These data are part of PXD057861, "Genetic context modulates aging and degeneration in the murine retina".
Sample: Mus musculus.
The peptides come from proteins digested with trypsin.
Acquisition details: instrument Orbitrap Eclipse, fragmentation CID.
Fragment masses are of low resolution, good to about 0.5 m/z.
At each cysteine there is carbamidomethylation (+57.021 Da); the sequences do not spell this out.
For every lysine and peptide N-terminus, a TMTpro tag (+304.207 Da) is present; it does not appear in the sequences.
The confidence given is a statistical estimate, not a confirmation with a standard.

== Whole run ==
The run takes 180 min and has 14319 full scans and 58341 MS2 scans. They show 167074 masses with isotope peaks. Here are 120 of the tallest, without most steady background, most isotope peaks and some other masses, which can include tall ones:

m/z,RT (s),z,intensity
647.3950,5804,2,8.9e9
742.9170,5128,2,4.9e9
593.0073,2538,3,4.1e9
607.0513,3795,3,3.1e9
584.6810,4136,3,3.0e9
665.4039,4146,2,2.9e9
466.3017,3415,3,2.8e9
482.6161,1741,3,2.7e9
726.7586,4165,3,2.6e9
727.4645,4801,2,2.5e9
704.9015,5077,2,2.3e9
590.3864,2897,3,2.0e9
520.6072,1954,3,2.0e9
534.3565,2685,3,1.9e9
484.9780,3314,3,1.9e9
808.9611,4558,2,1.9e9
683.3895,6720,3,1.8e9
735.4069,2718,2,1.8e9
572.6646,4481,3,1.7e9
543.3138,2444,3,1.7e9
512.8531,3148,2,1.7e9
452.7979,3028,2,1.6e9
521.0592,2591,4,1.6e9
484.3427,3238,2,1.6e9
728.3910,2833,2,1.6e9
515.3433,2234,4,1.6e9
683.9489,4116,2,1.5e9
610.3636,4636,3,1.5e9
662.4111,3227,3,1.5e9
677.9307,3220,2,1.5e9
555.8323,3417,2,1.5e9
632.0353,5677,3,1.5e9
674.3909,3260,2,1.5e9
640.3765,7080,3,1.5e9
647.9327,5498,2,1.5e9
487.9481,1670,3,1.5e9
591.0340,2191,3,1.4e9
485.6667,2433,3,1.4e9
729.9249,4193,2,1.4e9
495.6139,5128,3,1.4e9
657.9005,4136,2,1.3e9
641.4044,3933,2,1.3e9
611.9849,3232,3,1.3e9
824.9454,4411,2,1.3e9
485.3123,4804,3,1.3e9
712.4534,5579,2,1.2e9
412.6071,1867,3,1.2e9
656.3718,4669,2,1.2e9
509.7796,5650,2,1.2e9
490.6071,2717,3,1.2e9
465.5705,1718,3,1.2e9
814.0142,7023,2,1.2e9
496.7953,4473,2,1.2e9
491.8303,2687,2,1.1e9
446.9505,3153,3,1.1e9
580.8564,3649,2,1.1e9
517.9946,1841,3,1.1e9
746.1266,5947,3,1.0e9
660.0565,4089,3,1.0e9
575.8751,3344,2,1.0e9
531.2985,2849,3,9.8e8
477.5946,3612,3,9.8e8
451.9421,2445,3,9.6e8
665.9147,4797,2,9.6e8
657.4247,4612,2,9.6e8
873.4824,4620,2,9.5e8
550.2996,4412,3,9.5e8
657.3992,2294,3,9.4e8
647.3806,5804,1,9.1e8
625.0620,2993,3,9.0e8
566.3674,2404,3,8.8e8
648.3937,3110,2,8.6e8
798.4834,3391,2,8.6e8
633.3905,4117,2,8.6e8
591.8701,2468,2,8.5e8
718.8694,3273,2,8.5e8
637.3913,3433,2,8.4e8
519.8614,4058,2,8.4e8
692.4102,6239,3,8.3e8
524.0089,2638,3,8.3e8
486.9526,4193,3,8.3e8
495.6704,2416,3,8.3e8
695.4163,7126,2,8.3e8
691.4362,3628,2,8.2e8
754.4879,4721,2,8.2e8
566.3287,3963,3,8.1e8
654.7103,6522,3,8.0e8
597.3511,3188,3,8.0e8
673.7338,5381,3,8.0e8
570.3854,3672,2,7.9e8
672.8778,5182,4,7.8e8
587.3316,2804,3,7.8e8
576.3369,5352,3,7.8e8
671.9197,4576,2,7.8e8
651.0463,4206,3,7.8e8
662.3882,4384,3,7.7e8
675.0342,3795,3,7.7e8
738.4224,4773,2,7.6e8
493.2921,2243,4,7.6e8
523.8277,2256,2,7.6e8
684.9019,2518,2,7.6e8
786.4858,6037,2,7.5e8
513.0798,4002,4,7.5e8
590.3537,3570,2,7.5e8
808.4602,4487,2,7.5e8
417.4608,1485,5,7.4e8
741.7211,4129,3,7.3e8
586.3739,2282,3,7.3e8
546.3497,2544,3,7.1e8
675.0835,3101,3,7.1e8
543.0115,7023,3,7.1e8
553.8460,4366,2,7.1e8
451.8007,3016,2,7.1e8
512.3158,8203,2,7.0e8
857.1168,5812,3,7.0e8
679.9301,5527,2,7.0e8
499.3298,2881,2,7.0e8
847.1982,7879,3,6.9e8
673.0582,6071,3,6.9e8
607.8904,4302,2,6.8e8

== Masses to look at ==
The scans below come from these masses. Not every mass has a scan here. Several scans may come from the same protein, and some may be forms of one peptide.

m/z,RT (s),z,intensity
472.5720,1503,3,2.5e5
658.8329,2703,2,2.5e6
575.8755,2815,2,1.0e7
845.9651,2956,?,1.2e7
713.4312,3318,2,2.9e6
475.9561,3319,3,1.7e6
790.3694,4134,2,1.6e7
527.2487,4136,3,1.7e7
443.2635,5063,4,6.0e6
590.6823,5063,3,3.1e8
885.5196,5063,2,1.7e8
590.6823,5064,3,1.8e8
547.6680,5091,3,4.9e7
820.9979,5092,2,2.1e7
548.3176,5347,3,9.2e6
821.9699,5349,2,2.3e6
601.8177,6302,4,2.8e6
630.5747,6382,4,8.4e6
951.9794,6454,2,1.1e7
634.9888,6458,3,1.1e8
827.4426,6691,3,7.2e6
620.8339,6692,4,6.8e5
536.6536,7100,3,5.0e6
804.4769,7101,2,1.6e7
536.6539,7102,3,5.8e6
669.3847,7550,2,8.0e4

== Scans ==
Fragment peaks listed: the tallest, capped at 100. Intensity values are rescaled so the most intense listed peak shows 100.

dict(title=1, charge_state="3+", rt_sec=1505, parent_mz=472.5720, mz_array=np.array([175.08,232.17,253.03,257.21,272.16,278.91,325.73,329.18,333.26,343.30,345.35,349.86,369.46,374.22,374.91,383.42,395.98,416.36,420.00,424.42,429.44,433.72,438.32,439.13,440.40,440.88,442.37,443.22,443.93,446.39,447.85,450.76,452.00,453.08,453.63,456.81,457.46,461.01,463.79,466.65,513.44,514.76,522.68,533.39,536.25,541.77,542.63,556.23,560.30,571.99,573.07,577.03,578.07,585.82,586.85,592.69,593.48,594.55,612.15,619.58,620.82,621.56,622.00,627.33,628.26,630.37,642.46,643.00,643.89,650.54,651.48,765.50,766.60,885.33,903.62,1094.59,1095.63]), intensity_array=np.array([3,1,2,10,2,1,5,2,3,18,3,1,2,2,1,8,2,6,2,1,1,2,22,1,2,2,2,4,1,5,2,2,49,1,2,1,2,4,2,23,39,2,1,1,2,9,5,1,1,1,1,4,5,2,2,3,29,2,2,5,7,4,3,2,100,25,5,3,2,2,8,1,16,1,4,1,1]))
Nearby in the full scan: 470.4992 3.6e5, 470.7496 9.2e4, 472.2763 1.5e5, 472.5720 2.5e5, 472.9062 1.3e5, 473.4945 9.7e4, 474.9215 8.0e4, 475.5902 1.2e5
Marked peaks: 345.35 y3, 416.36 y4, 513.44 y5, 257.21 y5 2+, 650.54 y6, 325.73 y6 2+, 383.42 y7 2+, 651.48 b3, 766.60 b4, 903.62 b5, 452.00 b5 2+, 621.56 b9 2+, 577.03 b8-H2O 2+, 466.65 precursor-H2O 3+
Rank 1: CGEDHPAVAR - 99%
From: HIRA-interacting protein 3 (Hirip3, Q8BLH7)

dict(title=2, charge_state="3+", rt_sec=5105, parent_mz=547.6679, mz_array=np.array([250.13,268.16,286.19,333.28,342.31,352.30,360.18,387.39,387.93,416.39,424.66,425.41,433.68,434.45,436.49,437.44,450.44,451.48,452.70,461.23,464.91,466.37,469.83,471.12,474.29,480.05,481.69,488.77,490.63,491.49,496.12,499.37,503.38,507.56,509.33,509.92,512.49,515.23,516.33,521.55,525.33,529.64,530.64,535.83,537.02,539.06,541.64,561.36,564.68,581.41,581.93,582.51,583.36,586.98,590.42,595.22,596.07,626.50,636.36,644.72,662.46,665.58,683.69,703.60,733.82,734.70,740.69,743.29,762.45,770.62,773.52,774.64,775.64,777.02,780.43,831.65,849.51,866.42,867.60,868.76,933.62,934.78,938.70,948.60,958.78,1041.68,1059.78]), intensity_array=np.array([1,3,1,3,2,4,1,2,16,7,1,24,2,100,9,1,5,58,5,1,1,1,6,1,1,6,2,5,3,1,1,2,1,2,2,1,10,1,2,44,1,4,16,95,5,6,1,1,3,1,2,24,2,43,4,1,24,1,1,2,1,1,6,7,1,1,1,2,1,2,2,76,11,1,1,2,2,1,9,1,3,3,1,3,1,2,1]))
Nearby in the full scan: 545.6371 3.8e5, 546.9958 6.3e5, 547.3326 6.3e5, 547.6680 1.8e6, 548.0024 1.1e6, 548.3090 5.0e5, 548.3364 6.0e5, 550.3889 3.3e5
Marked peaks: 451.48 y1, 582.51 y2, 342.31 y3 2+, 770.62 y4, 867.60 y5, 434.45 y5 2+, 469.83 y6 2+, 590.42 b3, 703.60 b4, 774.64 b5, 387.93 b5 2+, 436.49 b6 2+, 480.05 b7 2+, 530.64 b8 2+, 596.07 b9 2+, 425.41 y5-H2O 2+, 521.55 b8-H2O 2+, 586.98 b9-H2O 2+, 583.36 y2 iso1, 775.64 b5 iso1, 868.76 y5 iso1
Rank 1: ITALAPSTMK - 99%
From: Actin, cytoplasmic 2 (Actg1, P63260) (or a close relative)

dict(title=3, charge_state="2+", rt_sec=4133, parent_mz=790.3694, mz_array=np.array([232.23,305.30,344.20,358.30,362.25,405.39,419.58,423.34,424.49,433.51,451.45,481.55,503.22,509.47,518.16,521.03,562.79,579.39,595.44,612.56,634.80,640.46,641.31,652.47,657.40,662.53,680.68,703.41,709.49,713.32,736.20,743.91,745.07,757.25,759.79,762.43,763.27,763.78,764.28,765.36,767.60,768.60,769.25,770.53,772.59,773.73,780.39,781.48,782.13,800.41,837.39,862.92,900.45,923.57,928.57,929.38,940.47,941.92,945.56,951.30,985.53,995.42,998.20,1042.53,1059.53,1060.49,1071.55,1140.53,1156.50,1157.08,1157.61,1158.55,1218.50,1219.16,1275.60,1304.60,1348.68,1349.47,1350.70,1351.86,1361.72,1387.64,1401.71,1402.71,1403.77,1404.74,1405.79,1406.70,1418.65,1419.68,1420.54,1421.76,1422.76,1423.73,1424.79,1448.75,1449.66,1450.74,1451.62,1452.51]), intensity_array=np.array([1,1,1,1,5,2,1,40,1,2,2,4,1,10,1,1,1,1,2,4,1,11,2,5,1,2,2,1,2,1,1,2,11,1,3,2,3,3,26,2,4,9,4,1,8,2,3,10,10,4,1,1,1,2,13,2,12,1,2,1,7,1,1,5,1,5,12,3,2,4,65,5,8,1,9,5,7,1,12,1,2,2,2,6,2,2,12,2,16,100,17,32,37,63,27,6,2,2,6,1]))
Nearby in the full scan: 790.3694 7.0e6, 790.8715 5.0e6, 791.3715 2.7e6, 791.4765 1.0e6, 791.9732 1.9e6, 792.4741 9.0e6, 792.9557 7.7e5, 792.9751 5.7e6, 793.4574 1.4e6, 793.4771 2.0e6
Marked peaks: 423.34 y3, 595.44 y5, 652.47 y6, 780.39 y7, 940.47 y8, 1071.55 y9, 1218.50 y10, 362.25 b1, 509.47 b2, 640.46 b3, 800.41 b4, 928.57 b5, 985.53 b6, 1042.53 b7, 1157.61 b8, 1304.60 b9, 1405.79 b10, 1140.53 b8-NH3, 481.55 a2, 612.56 a3, 772.59 a4, 781.48 precursor-H2O 2+, 424.49 y3 iso1, 641.31 b3 iso1, 929.38 b5 iso1, 1158.55 b8 iso1, 1406.70 b10 iso1
Rank 1: GFMCQGGDFTR - 99%
From: Peptidyl-prolyl cis-trans isomerase A (Ppia, P17742)

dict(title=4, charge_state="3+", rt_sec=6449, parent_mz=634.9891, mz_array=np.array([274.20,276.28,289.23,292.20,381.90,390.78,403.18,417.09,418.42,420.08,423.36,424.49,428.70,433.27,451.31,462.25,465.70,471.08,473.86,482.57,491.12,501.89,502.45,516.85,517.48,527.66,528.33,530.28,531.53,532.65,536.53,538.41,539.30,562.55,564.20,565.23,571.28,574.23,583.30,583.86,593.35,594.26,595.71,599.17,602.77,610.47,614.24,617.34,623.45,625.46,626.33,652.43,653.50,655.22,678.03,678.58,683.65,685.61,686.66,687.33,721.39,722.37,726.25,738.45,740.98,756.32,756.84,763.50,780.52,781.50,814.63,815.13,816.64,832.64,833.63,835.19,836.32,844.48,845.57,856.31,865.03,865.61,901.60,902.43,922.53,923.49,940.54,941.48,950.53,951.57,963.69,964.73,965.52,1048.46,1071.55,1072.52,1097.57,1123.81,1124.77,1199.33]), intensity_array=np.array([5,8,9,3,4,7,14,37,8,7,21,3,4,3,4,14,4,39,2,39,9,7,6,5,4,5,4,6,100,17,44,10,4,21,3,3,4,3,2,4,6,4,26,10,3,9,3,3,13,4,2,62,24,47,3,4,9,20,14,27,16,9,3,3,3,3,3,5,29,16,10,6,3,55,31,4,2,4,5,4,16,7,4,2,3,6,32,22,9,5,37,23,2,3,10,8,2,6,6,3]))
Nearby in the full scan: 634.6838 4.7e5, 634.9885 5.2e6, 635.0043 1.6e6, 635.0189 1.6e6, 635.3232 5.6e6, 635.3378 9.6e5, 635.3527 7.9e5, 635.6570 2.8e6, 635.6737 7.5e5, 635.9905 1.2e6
Compared with scan 3, the neutral mass is about 323.22 Da heavier. The peaks in common include scan 3's y3, y6, y7, y8 and y9. Shifted by that mass: that scan's b1 to 685.61 (b4 here), b2 to 832.64 (b5 here), b3 to 963.69 (b6 here), b4 to 1123.81 (b7 here).
Marked peaks: 276.28 y2, 423.36 y3, 538.41 y4, 652.43 y6, 780.52 y7, 390.78 y7 2+, 940.54 y8, 471.08 y8 2+, 1071.55 y9, 536.53 y9 2+, 418.42 b1, 531.53 b2, 685.61 b4, 832.64 b5, 417.09 b5 2+, 963.69 b6, 482.57 b6 2+, 1123.81 b7, 562.55 b7 2+, 655.22 b9 2+, 683.65 b10 2+, 740.98 b11 2+, 865.03 b13 2+, 814.63 b5-H2O or b12 2+, 424.49 y3 iso1, 532.65 b2 iso1, 539.30 y4 iso1, 653.50 y6 iso1, 781.50 y7 iso1, 833.63 b5 iso1, 941.48 y8 iso1, 964.73 b6 iso1, 1072.52 y9 iso1
Rank 1: IIPGFMCQGGDFTR - 99%
From: Peptidyl-prolyl cis-trans isomerase A (Ppia, P17742)

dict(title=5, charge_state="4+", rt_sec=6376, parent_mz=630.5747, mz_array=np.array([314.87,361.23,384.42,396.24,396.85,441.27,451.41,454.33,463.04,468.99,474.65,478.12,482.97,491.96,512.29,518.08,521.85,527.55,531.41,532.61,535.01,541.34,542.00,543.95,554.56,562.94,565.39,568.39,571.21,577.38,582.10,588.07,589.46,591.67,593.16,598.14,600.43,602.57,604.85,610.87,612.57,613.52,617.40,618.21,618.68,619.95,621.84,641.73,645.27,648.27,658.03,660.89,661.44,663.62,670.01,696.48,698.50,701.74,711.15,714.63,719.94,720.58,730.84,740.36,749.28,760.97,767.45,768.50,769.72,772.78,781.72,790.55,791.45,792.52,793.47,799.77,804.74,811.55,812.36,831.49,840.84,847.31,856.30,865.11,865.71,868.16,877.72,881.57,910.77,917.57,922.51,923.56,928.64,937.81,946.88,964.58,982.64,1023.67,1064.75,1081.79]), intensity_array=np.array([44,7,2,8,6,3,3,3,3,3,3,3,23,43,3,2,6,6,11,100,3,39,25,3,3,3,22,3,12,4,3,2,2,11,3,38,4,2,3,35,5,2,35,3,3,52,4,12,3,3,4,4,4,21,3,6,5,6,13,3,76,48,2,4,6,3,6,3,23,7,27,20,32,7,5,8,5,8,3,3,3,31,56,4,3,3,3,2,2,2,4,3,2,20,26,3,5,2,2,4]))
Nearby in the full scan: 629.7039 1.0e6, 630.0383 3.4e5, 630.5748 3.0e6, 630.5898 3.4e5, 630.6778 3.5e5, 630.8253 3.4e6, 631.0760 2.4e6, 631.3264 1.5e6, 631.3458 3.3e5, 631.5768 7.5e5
Marked peaks: 361.23 y3, 531.41 y5, 314.87 y6 2+, 791.45 y7, 396.24 y7 2+, 922.51 y8, 591.67 y11 2+, 619.95 y12 2+, 663.62 y13 2+, 719.94 y14 2+, 769.72 y15 2+, 696.48 b3, 767.45 b4, 881.57 b5, 982.64 b6, 491.96 b6 2+, 946.88 b15 2+, 790.55 b13-H2O 2+, 711.15 y14-H2O 2+ or y14-NH3 2+, 768.50 b4 iso1, 792.52 y7 iso1, 923.56 y8 iso1
Rank 1: DLYANTVLSGGTTMYPGIADR - 50%; alternatively DLYANTVLSGGTTMYPGLADR - 50%
Mass alone cannot separate the I and L versions.
From: Actin, cytoplasmic 2 (Actg1, P63260) (or a close relative)

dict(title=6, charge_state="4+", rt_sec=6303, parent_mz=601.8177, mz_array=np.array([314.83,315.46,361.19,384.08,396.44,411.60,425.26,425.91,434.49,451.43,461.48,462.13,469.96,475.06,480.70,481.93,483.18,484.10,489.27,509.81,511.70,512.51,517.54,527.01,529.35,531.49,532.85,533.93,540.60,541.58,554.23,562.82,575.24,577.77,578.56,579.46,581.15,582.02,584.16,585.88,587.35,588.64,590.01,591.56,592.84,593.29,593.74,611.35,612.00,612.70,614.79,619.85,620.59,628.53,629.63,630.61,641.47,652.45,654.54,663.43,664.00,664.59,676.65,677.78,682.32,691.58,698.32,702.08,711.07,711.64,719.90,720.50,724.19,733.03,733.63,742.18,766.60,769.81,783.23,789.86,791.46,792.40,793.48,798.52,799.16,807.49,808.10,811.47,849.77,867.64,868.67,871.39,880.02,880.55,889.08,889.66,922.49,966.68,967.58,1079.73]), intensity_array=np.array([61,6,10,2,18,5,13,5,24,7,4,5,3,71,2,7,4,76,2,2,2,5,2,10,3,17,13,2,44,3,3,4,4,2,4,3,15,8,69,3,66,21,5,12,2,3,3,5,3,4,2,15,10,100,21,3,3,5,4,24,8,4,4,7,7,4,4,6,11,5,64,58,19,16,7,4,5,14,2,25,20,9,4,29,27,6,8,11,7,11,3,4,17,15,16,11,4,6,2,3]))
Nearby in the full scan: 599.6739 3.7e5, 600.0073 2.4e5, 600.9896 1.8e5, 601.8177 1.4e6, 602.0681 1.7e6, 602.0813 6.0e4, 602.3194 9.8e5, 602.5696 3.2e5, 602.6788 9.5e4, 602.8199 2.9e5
Marked peaks: 361.19 y3, 531.49 y5, 628.53 y6, 314.83 y6 2+, 791.46 y7, 396.44 y7 2+, 922.49 y8, 591.56 y11 2+, 619.85 y12 2+, 663.43 y13 2+, 719.90 y14 2+, 769.81 y15 2+, 652.45 b3, 766.60 b4, 867.64 b5, 966.68 b6, 484.10 b6 2+, 1079.73 b7, 540.60 b7 2+, 584.16 b8 2+, 889.08 b14 2+, 711.07 y14-H2O 2+, 733.03 b12-H2O 2+, 798.52 b13-H2O 2+, 880.02 b14-H2O 2+, 629.63 y6 iso1, 792.40 y7 iso1, 868.67 b5 iso1, 967.58 b6 iso1
Rank 1: LYANTVLSGGTTMYPGIADR - 50%; alternatively LYANTVLSGGTTMYPGLADR - 50%
Mass alone cannot separate the I and L versions.
From: Actin, cytoplasmic 2 (Actg1, P63260) (or a close relative)

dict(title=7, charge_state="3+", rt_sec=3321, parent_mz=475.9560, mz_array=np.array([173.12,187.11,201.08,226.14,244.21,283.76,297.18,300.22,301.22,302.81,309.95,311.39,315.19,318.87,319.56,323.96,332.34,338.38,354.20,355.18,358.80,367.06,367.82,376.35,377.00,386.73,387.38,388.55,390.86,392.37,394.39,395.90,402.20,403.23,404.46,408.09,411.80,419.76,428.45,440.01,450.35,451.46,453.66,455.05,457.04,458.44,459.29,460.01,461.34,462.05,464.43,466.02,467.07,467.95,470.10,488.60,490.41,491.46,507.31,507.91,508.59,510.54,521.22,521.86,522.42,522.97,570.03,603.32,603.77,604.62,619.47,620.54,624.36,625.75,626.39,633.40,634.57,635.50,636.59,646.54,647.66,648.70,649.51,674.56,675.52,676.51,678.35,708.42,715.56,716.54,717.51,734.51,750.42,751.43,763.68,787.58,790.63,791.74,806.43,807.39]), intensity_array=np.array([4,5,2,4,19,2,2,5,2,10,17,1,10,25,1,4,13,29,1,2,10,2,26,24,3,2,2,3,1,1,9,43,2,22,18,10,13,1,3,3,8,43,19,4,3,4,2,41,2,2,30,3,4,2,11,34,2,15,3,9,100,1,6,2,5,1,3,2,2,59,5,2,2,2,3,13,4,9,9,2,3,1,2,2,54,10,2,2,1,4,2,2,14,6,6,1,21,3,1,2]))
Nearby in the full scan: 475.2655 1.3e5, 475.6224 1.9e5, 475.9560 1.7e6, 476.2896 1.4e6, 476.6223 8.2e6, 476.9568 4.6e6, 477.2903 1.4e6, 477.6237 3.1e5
Marked peaks: 451.46 y1, 508.59 y2, 318.87 y3 2+, 376.35 y4 2+, 411.80 y5 2+, 491.46 b2, 604.62 b3, 675.52 b4, 338.38 b4 2+, 790.63 b5, 395.90 b5 2+, 460.01 b6 2+, 488.60 b7 2+, 619.47 y3-NH3, 470.10 precursor-H2O 3+, 620.54 y3-NH3 iso1, 676.51 b4 iso1, 791.74 b5 iso1
Rank 1: SVLADQGK - 99%
From: Bcl-2-associated transcription factor 1 (Bclaf1, Q8K019)

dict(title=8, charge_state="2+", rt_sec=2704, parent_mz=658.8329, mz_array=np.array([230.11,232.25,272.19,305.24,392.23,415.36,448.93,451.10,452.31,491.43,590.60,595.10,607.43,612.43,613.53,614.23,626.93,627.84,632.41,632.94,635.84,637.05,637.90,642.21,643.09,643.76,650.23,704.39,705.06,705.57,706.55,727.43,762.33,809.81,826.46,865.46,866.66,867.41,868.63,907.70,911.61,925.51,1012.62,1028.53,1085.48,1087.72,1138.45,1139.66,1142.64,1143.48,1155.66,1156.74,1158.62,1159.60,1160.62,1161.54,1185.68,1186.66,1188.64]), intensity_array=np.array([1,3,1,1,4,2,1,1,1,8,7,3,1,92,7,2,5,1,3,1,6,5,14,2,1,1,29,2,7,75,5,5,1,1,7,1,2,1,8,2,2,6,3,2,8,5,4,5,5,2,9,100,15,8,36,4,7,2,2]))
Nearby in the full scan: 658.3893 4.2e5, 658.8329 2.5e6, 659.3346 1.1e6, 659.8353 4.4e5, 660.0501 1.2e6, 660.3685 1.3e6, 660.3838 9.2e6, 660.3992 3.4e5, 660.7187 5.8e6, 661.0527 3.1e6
Marked peaks: 612.43 y4, 727.43 y5, 826.46 y6, 925.51 y7, 392.23 b1, 491.43 b2, 590.60 b3, 705.57 b4, 868.63 b5, 1028.53 b6, 1142.64 b7, 907.70 y7-H2O, 650.23 precursor-H2O 2+, 613.53 y4 iso1, 706.55 b4 iso1, 1143.48 b7 iso1
Rank 1: SVVDYCNR - 99%
From: Translocation protein SEC62 (Sec62, Q8BU14)

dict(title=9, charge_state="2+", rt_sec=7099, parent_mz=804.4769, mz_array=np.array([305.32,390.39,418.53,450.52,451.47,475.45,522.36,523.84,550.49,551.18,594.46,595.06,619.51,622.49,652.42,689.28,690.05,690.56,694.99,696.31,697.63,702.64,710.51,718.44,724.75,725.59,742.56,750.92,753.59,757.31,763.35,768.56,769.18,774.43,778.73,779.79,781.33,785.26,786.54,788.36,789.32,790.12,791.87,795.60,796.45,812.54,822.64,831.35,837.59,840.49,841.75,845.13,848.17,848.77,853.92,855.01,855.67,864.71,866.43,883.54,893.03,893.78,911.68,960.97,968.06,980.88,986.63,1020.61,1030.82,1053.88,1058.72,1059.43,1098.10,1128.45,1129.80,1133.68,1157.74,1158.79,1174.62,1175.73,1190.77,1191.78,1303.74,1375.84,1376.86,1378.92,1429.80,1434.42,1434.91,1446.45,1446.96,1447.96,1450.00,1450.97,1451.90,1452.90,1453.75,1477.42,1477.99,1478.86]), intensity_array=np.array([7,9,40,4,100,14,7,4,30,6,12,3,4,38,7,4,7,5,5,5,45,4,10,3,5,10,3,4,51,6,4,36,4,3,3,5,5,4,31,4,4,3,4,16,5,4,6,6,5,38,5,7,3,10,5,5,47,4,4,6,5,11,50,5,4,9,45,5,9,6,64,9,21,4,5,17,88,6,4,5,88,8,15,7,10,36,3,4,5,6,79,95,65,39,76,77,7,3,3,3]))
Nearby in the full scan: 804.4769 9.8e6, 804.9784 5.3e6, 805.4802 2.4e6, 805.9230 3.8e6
Marked peaks: 451.47 y1, 550.49 y2, 697.63 y3, 768.56 y4, 855.67 y5, 986.63 y6, 1133.68 y7, 1190.77 y8, 418.53 b1, 475.45 b2, 622.49 b3, 753.59 b4, 840.49 b5, 911.68 b6, 1058.72 b7, 1157.74 b8, 837.59 y5-H2O, 822.64 b5-H2O, 390.39 a1, 594.46 a3, 725.59 a4, 812.54 a5, 795.60 precursor-H2O 2+, 1158.79 b8 iso1, 1191.78 y8 iso1
Rank 1: LGFMSAFVK - 99%
From: Dihydrolipoyllysine-residue succinyltransferase component of 2-oxoglutarate dehydrogenase complex, mitochondrial (Dlst, Q9D2G2)

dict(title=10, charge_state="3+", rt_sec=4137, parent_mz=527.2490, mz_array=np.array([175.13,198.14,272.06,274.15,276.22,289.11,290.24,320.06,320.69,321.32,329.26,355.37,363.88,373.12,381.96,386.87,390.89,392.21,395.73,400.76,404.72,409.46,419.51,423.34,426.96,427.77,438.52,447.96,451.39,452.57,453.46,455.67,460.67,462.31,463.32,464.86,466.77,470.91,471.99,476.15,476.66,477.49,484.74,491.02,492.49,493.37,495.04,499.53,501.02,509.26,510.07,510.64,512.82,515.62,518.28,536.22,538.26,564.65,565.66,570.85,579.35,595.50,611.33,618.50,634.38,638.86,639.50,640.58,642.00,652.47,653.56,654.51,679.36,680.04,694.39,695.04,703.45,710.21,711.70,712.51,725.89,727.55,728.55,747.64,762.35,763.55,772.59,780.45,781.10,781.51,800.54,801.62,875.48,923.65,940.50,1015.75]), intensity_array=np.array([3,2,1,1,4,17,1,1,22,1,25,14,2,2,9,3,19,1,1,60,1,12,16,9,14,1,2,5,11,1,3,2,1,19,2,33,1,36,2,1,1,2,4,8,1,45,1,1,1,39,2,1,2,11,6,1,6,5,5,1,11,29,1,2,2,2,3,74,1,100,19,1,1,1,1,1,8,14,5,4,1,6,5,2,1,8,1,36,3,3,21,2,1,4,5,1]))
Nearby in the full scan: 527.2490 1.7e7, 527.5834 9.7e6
Same neutral mass as scan 3, at another charge and at about the same time. The peaks in common include that scan's b2, b3, b4, y3, y5, y6, y7 and y8.
Marked peaks: 175.13 y1, 276.22 y2, 423.34 y3, 538.26 y4, 595.50 y5, 652.47 y6, 780.45 y7, 390.89 y7 2+, 940.50 y8, 470.91 y8 2+, 509.26 b2, 640.58 b3, 800.54 b4, 464.86 b5 2+, 493.37 b6 2+, 579.35 b8 2+, 703.45 b10 2+, 381.96 y7-H2O 2+, 510.07 b2 iso1, 653.56 y6 iso1, 801.62 b4 iso1
Rank 1: GFMCQGGDFTR - 99%
From: Peptidyl-prolyl cis-trans isomerase A (Ppia, P17742)

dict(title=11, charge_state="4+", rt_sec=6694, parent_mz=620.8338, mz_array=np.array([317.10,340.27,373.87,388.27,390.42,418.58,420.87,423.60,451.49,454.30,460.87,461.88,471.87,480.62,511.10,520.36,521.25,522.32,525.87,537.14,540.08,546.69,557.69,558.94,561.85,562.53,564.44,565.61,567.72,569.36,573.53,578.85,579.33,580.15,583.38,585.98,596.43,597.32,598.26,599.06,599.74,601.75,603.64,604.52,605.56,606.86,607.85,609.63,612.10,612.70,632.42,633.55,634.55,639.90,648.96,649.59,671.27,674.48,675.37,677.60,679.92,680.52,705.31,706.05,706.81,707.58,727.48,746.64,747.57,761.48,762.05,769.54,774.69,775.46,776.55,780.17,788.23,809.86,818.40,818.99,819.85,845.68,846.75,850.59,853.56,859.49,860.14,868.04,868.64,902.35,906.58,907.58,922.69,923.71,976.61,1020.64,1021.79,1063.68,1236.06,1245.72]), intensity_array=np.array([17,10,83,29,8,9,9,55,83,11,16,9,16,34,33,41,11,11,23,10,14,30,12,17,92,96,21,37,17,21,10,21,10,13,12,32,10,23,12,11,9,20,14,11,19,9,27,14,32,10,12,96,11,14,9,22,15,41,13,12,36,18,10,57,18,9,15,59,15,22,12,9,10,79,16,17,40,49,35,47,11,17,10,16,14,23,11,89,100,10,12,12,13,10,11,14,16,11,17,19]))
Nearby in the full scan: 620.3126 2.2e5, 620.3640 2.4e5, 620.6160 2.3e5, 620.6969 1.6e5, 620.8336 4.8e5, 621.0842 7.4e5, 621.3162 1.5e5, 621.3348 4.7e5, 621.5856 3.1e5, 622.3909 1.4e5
Marked peaks: 674.48 y5, 775.46 y6, 906.58 y7, 1020.64 y8, 511.10 y8 2+, 1245.72 y10, 679.92 y11 2+, 761.48 y12 2+, 818.40 y13 2+, 868.04 y14 2+, 520.36 b2, 633.55 b3, 746.64 b4, 845.68 b5, 788.23 b11 2+, 853.56 b12 2+, 605.56 a3, 521.25 b2 iso1, 634.55 b3 iso1, 675.37 y5 iso1, 747.57 b4 iso1, 776.55 y6 iso1, 846.75 b5 iso1
Rank 1: TNLIVNYLPQNMTQEELR - 99%
From: ELAV-like protein 1 (Elavl1, P70372)

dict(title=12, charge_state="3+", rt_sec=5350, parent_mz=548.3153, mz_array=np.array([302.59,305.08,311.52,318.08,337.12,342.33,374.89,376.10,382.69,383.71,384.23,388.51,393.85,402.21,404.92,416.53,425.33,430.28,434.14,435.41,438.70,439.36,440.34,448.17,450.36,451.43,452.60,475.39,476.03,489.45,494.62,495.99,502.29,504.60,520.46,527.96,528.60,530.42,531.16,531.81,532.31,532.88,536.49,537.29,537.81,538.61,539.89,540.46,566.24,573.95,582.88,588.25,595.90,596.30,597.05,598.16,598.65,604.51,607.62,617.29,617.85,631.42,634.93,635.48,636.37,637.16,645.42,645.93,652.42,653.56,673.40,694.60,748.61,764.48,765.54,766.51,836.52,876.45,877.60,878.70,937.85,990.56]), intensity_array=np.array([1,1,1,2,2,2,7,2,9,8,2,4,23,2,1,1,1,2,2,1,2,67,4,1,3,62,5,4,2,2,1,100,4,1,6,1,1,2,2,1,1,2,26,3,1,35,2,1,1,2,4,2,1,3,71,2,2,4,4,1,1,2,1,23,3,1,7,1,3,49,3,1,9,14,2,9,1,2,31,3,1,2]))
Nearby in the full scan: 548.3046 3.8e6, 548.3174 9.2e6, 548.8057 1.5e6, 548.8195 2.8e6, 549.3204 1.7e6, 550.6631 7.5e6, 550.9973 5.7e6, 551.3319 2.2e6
Marked peaks: 451.43 y1, 538.61 y2, 653.56 y3, 766.51 y4, 475.39 b2, 604.51 b3, 764.48 b4, 382.69 b4 2+, 877.60 b5, 439.36 b5 2+, 495.99 b6 2+, 597.05 b8 2+, 635.48 y3-H2O, 748.61 y4-H2O, 452.60 y1 iso1, 636.37 y3-H2O iso1, 765.54 b4 iso1, 878.70 b5 iso1
Rank 1: AVECLLDSK - 99%
From: Translocation protein SEC62 (Sec62, Q8BU14)

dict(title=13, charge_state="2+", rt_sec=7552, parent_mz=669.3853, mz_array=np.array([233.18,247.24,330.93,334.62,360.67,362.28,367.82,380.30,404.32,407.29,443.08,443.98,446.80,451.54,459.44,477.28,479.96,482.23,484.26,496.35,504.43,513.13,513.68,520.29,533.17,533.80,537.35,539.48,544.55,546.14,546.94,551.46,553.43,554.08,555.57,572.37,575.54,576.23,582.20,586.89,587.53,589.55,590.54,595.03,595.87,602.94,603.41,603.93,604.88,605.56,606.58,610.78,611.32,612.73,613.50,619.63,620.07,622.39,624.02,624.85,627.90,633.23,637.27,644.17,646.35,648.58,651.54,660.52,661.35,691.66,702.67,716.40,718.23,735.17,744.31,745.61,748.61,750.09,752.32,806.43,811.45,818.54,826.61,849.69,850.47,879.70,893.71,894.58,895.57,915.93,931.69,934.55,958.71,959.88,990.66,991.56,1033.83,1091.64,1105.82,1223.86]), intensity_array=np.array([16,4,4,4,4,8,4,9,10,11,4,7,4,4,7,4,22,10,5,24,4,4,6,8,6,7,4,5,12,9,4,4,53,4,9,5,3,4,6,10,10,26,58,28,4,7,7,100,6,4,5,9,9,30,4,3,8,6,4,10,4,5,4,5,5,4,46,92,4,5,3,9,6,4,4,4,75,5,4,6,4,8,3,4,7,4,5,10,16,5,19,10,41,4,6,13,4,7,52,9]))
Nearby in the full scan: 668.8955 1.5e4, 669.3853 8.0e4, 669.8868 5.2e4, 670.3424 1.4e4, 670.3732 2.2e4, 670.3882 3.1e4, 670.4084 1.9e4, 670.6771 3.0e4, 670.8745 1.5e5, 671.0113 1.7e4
Marked peaks: 233.18 y2, 380.30 y3, 691.66 y6, 748.61 y7, 934.55 y9, 404.32 b1, 958.71 b7, 1105.82 b8, 619.63 a4, 590.54 y5 or b3, 660.52 precursor-H2O 2+, 959.88 b7 iso1
Rank 1: VEGGTPLFTL - 98%
From: Dihydrolipoyllysine-residue succinyltransferase component of 2-oxoglutarate dehydrogenase complex, mitochondrial (Dlst, Q9D2G2)

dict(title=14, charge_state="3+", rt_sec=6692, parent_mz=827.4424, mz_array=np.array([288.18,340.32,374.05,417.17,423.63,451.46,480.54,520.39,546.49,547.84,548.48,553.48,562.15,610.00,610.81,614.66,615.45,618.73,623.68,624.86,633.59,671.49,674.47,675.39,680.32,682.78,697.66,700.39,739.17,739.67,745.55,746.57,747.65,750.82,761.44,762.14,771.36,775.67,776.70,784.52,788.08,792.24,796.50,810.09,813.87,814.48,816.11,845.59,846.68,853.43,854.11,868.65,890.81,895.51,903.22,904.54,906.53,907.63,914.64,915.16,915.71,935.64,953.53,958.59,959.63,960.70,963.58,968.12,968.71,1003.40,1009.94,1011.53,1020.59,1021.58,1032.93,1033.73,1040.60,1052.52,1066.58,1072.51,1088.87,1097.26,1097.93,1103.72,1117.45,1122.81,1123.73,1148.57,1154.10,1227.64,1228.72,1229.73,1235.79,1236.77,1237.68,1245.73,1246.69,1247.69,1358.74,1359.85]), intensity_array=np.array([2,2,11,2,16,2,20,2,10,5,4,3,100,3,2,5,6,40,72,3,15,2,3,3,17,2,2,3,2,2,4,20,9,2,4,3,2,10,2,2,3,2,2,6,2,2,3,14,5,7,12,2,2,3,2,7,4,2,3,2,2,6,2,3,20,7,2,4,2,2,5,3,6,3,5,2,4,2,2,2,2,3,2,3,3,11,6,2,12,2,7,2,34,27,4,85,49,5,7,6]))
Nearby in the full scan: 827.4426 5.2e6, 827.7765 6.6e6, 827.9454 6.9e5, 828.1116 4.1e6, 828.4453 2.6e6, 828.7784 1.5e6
Same neutral mass as scan 11, at another charge and at about the same time. The peaks in common include scan 11's b11 2+, y5, y6, y7, y8, y10, y11 2+ and y12 2+.
Marked peaks: 288.18 y2, 546.49 y4, 674.47 y5, 775.67 y6, 906.53 y7, 1020.59 y8, 1245.73 y10, 623.68 y10 2+, 1358.74 y11, 680.32 y11 2+, 761.44 y12 2+, 520.39 b2, 633.59 b3, 746.57 b4, 374.05 b4 2+, 845.59 b5, 423.63 b5 2+, 959.63 b6, 480.54 b6 2+, 1122.81 b7, 562.15 b7 2+, 1235.79 b8, 618.73 b8 2+, 788.08 b11 2+, 1154.10 b17 2+, 747.65 b4 iso1, 776.70 y6 iso1, 846.68 b5 iso1, 907.63 y7 iso1, 960.70 b6 iso1, 1021.58 y8 iso1, 1123.73 b7 iso1, 1236.77 b8 iso1, 1246.69 y10 iso1, 1359.85 y11 iso1
Rank 1: TNLIVNYLPQNMTQEELR - 99%
From: ELAV-like protein 1 (Elavl1, P70372)

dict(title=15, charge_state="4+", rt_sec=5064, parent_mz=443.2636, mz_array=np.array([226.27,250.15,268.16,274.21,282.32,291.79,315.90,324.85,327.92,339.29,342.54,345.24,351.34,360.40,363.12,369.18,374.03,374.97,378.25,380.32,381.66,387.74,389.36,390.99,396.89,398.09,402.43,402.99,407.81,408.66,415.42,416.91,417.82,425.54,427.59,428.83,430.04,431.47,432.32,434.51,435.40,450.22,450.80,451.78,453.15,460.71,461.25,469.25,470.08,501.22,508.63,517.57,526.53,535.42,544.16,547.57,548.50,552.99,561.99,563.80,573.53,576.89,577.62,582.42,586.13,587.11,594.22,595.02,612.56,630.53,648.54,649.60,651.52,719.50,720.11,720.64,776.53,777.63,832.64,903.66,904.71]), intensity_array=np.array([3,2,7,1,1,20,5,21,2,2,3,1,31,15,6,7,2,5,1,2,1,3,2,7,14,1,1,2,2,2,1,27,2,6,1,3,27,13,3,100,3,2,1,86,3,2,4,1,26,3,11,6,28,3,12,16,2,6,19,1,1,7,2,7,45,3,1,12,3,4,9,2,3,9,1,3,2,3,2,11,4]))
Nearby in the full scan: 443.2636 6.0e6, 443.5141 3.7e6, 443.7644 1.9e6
Relative to scan 2, this peptide measures about 129.04 Da heavier. Recurring here: scan 2's y2 and y6 2+. Moved by the same mass, divided by the ion's charge: scan 2's b3 to 719.50 (b4 here), b4 to 832.64 (b5 here), b5 to 903.66 (b6 here), b8 2+ to 595.02 (b9 2+ here).
Marked peaks: 582.42 y2, 291.79 y2 2+, 470.08 y6 2+, 526.53 y7 2+, 561.99 y8 2+, 612.56 y9 2+, 547.57 b2, 648.54 b3, 324.85 b3 2+, 719.50 b4, 360.40 b4 2+, 832.64 b5, 416.91 b5 2+, 903.66 b6, 595.02 b9 2+, 630.53 b3-H2O, 586.13 b9-H2O 2+, 434.51 y5 2+ or b1, 451.78 y1 or b6 2+, 548.50 b2 iso1, 649.60 b3 iso1, 904.71 b6 iso1
Rank 1: EITALAPSTMK - 99%
From: Actin, cytoplasmic 2 (Actg1, P63260) (or a close relative)

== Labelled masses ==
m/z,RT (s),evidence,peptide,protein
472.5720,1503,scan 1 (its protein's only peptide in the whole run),CGEDHPAVAR,Hirip3 (rests on one peptide)
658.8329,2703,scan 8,SVVDYCNR,Sec62
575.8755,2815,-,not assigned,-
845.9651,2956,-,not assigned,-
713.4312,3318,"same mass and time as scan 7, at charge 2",SVLADQGK,Bclaf1
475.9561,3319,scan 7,SVLADQGK,Bclaf1
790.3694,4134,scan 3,GFMCQGGDFTR,Ppia
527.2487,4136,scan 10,GFMCQGGDFTR,Ppia
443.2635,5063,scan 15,EITALAPSTMK,Actg1 (or a close relative)
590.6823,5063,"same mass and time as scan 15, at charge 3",EITALAPSTMK,Actg1 (or a close relative)
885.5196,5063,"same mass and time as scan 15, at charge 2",EITALAPSTMK,Actg1 (or a close relative)
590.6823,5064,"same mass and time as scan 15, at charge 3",EITALAPSTMK,Actg1 (or a close relative)
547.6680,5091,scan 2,ITALAPSTMK,Actg1 (or a close relative)
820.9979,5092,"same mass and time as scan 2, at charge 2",ITALAPSTMK,Actg1 (or a close relative)
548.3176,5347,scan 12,AVECLLDSK,Sec62
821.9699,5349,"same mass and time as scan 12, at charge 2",AVECLLDSK,Sec62
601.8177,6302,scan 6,LYANTVLSGGTTMYPGIADR (I or L uncertain),Actg1 (or a close relative)
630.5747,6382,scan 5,DLYANTVLSGGTTMYPGIADR (I or L uncertain),Actg1 (or a close relative)
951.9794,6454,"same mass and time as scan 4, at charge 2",IIPGFMCQGGDFTR,Ppia
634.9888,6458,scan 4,IIPGFMCQGGDFTR,Ppia
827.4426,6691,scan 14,TNLIVNYLPQNMTQEELR,Elavl1
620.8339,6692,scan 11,TNLIVNYLPQNMTQEELR,Elavl1
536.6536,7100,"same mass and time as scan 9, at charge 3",LGFMSAFVK,Dlst
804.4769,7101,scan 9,LGFMSAFVK,Dlst
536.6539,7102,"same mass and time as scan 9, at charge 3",LGFMSAFVK,Dlst
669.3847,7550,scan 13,VEGGTPLFTL,Dlst

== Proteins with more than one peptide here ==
- Scans 2, 5, 6 and 15: 4 peptides of Actin, cytoplasmic 2 (Actg1, P63260). These scans cover residues 292-312 and 316-326 of its 375 residues. Each could also come from a close relative.
- Scans 3, 4 and 10: 2 peptides of Peptidyl-prolyl cis-trans isomerase A (Ppia, P17742). These scans cover residues 56-69 of its 164 residues.
- Scans 8 and 12: 2 peptides of Translocation protein SEC62 (Sec62, Q8BU14). These scans cover residues 52-60 and 77-84 of its 398 residues.
- Scans 9 and 13: 2 peptides of Dihydrolipoyllysine-residue succinyltransferase component of 2-oxoglutarate dehydrogenase complex, mitochondrial (Dlst, Q9D2G2). These scans cover residues 135-144 and 279-287 of its 454 residues.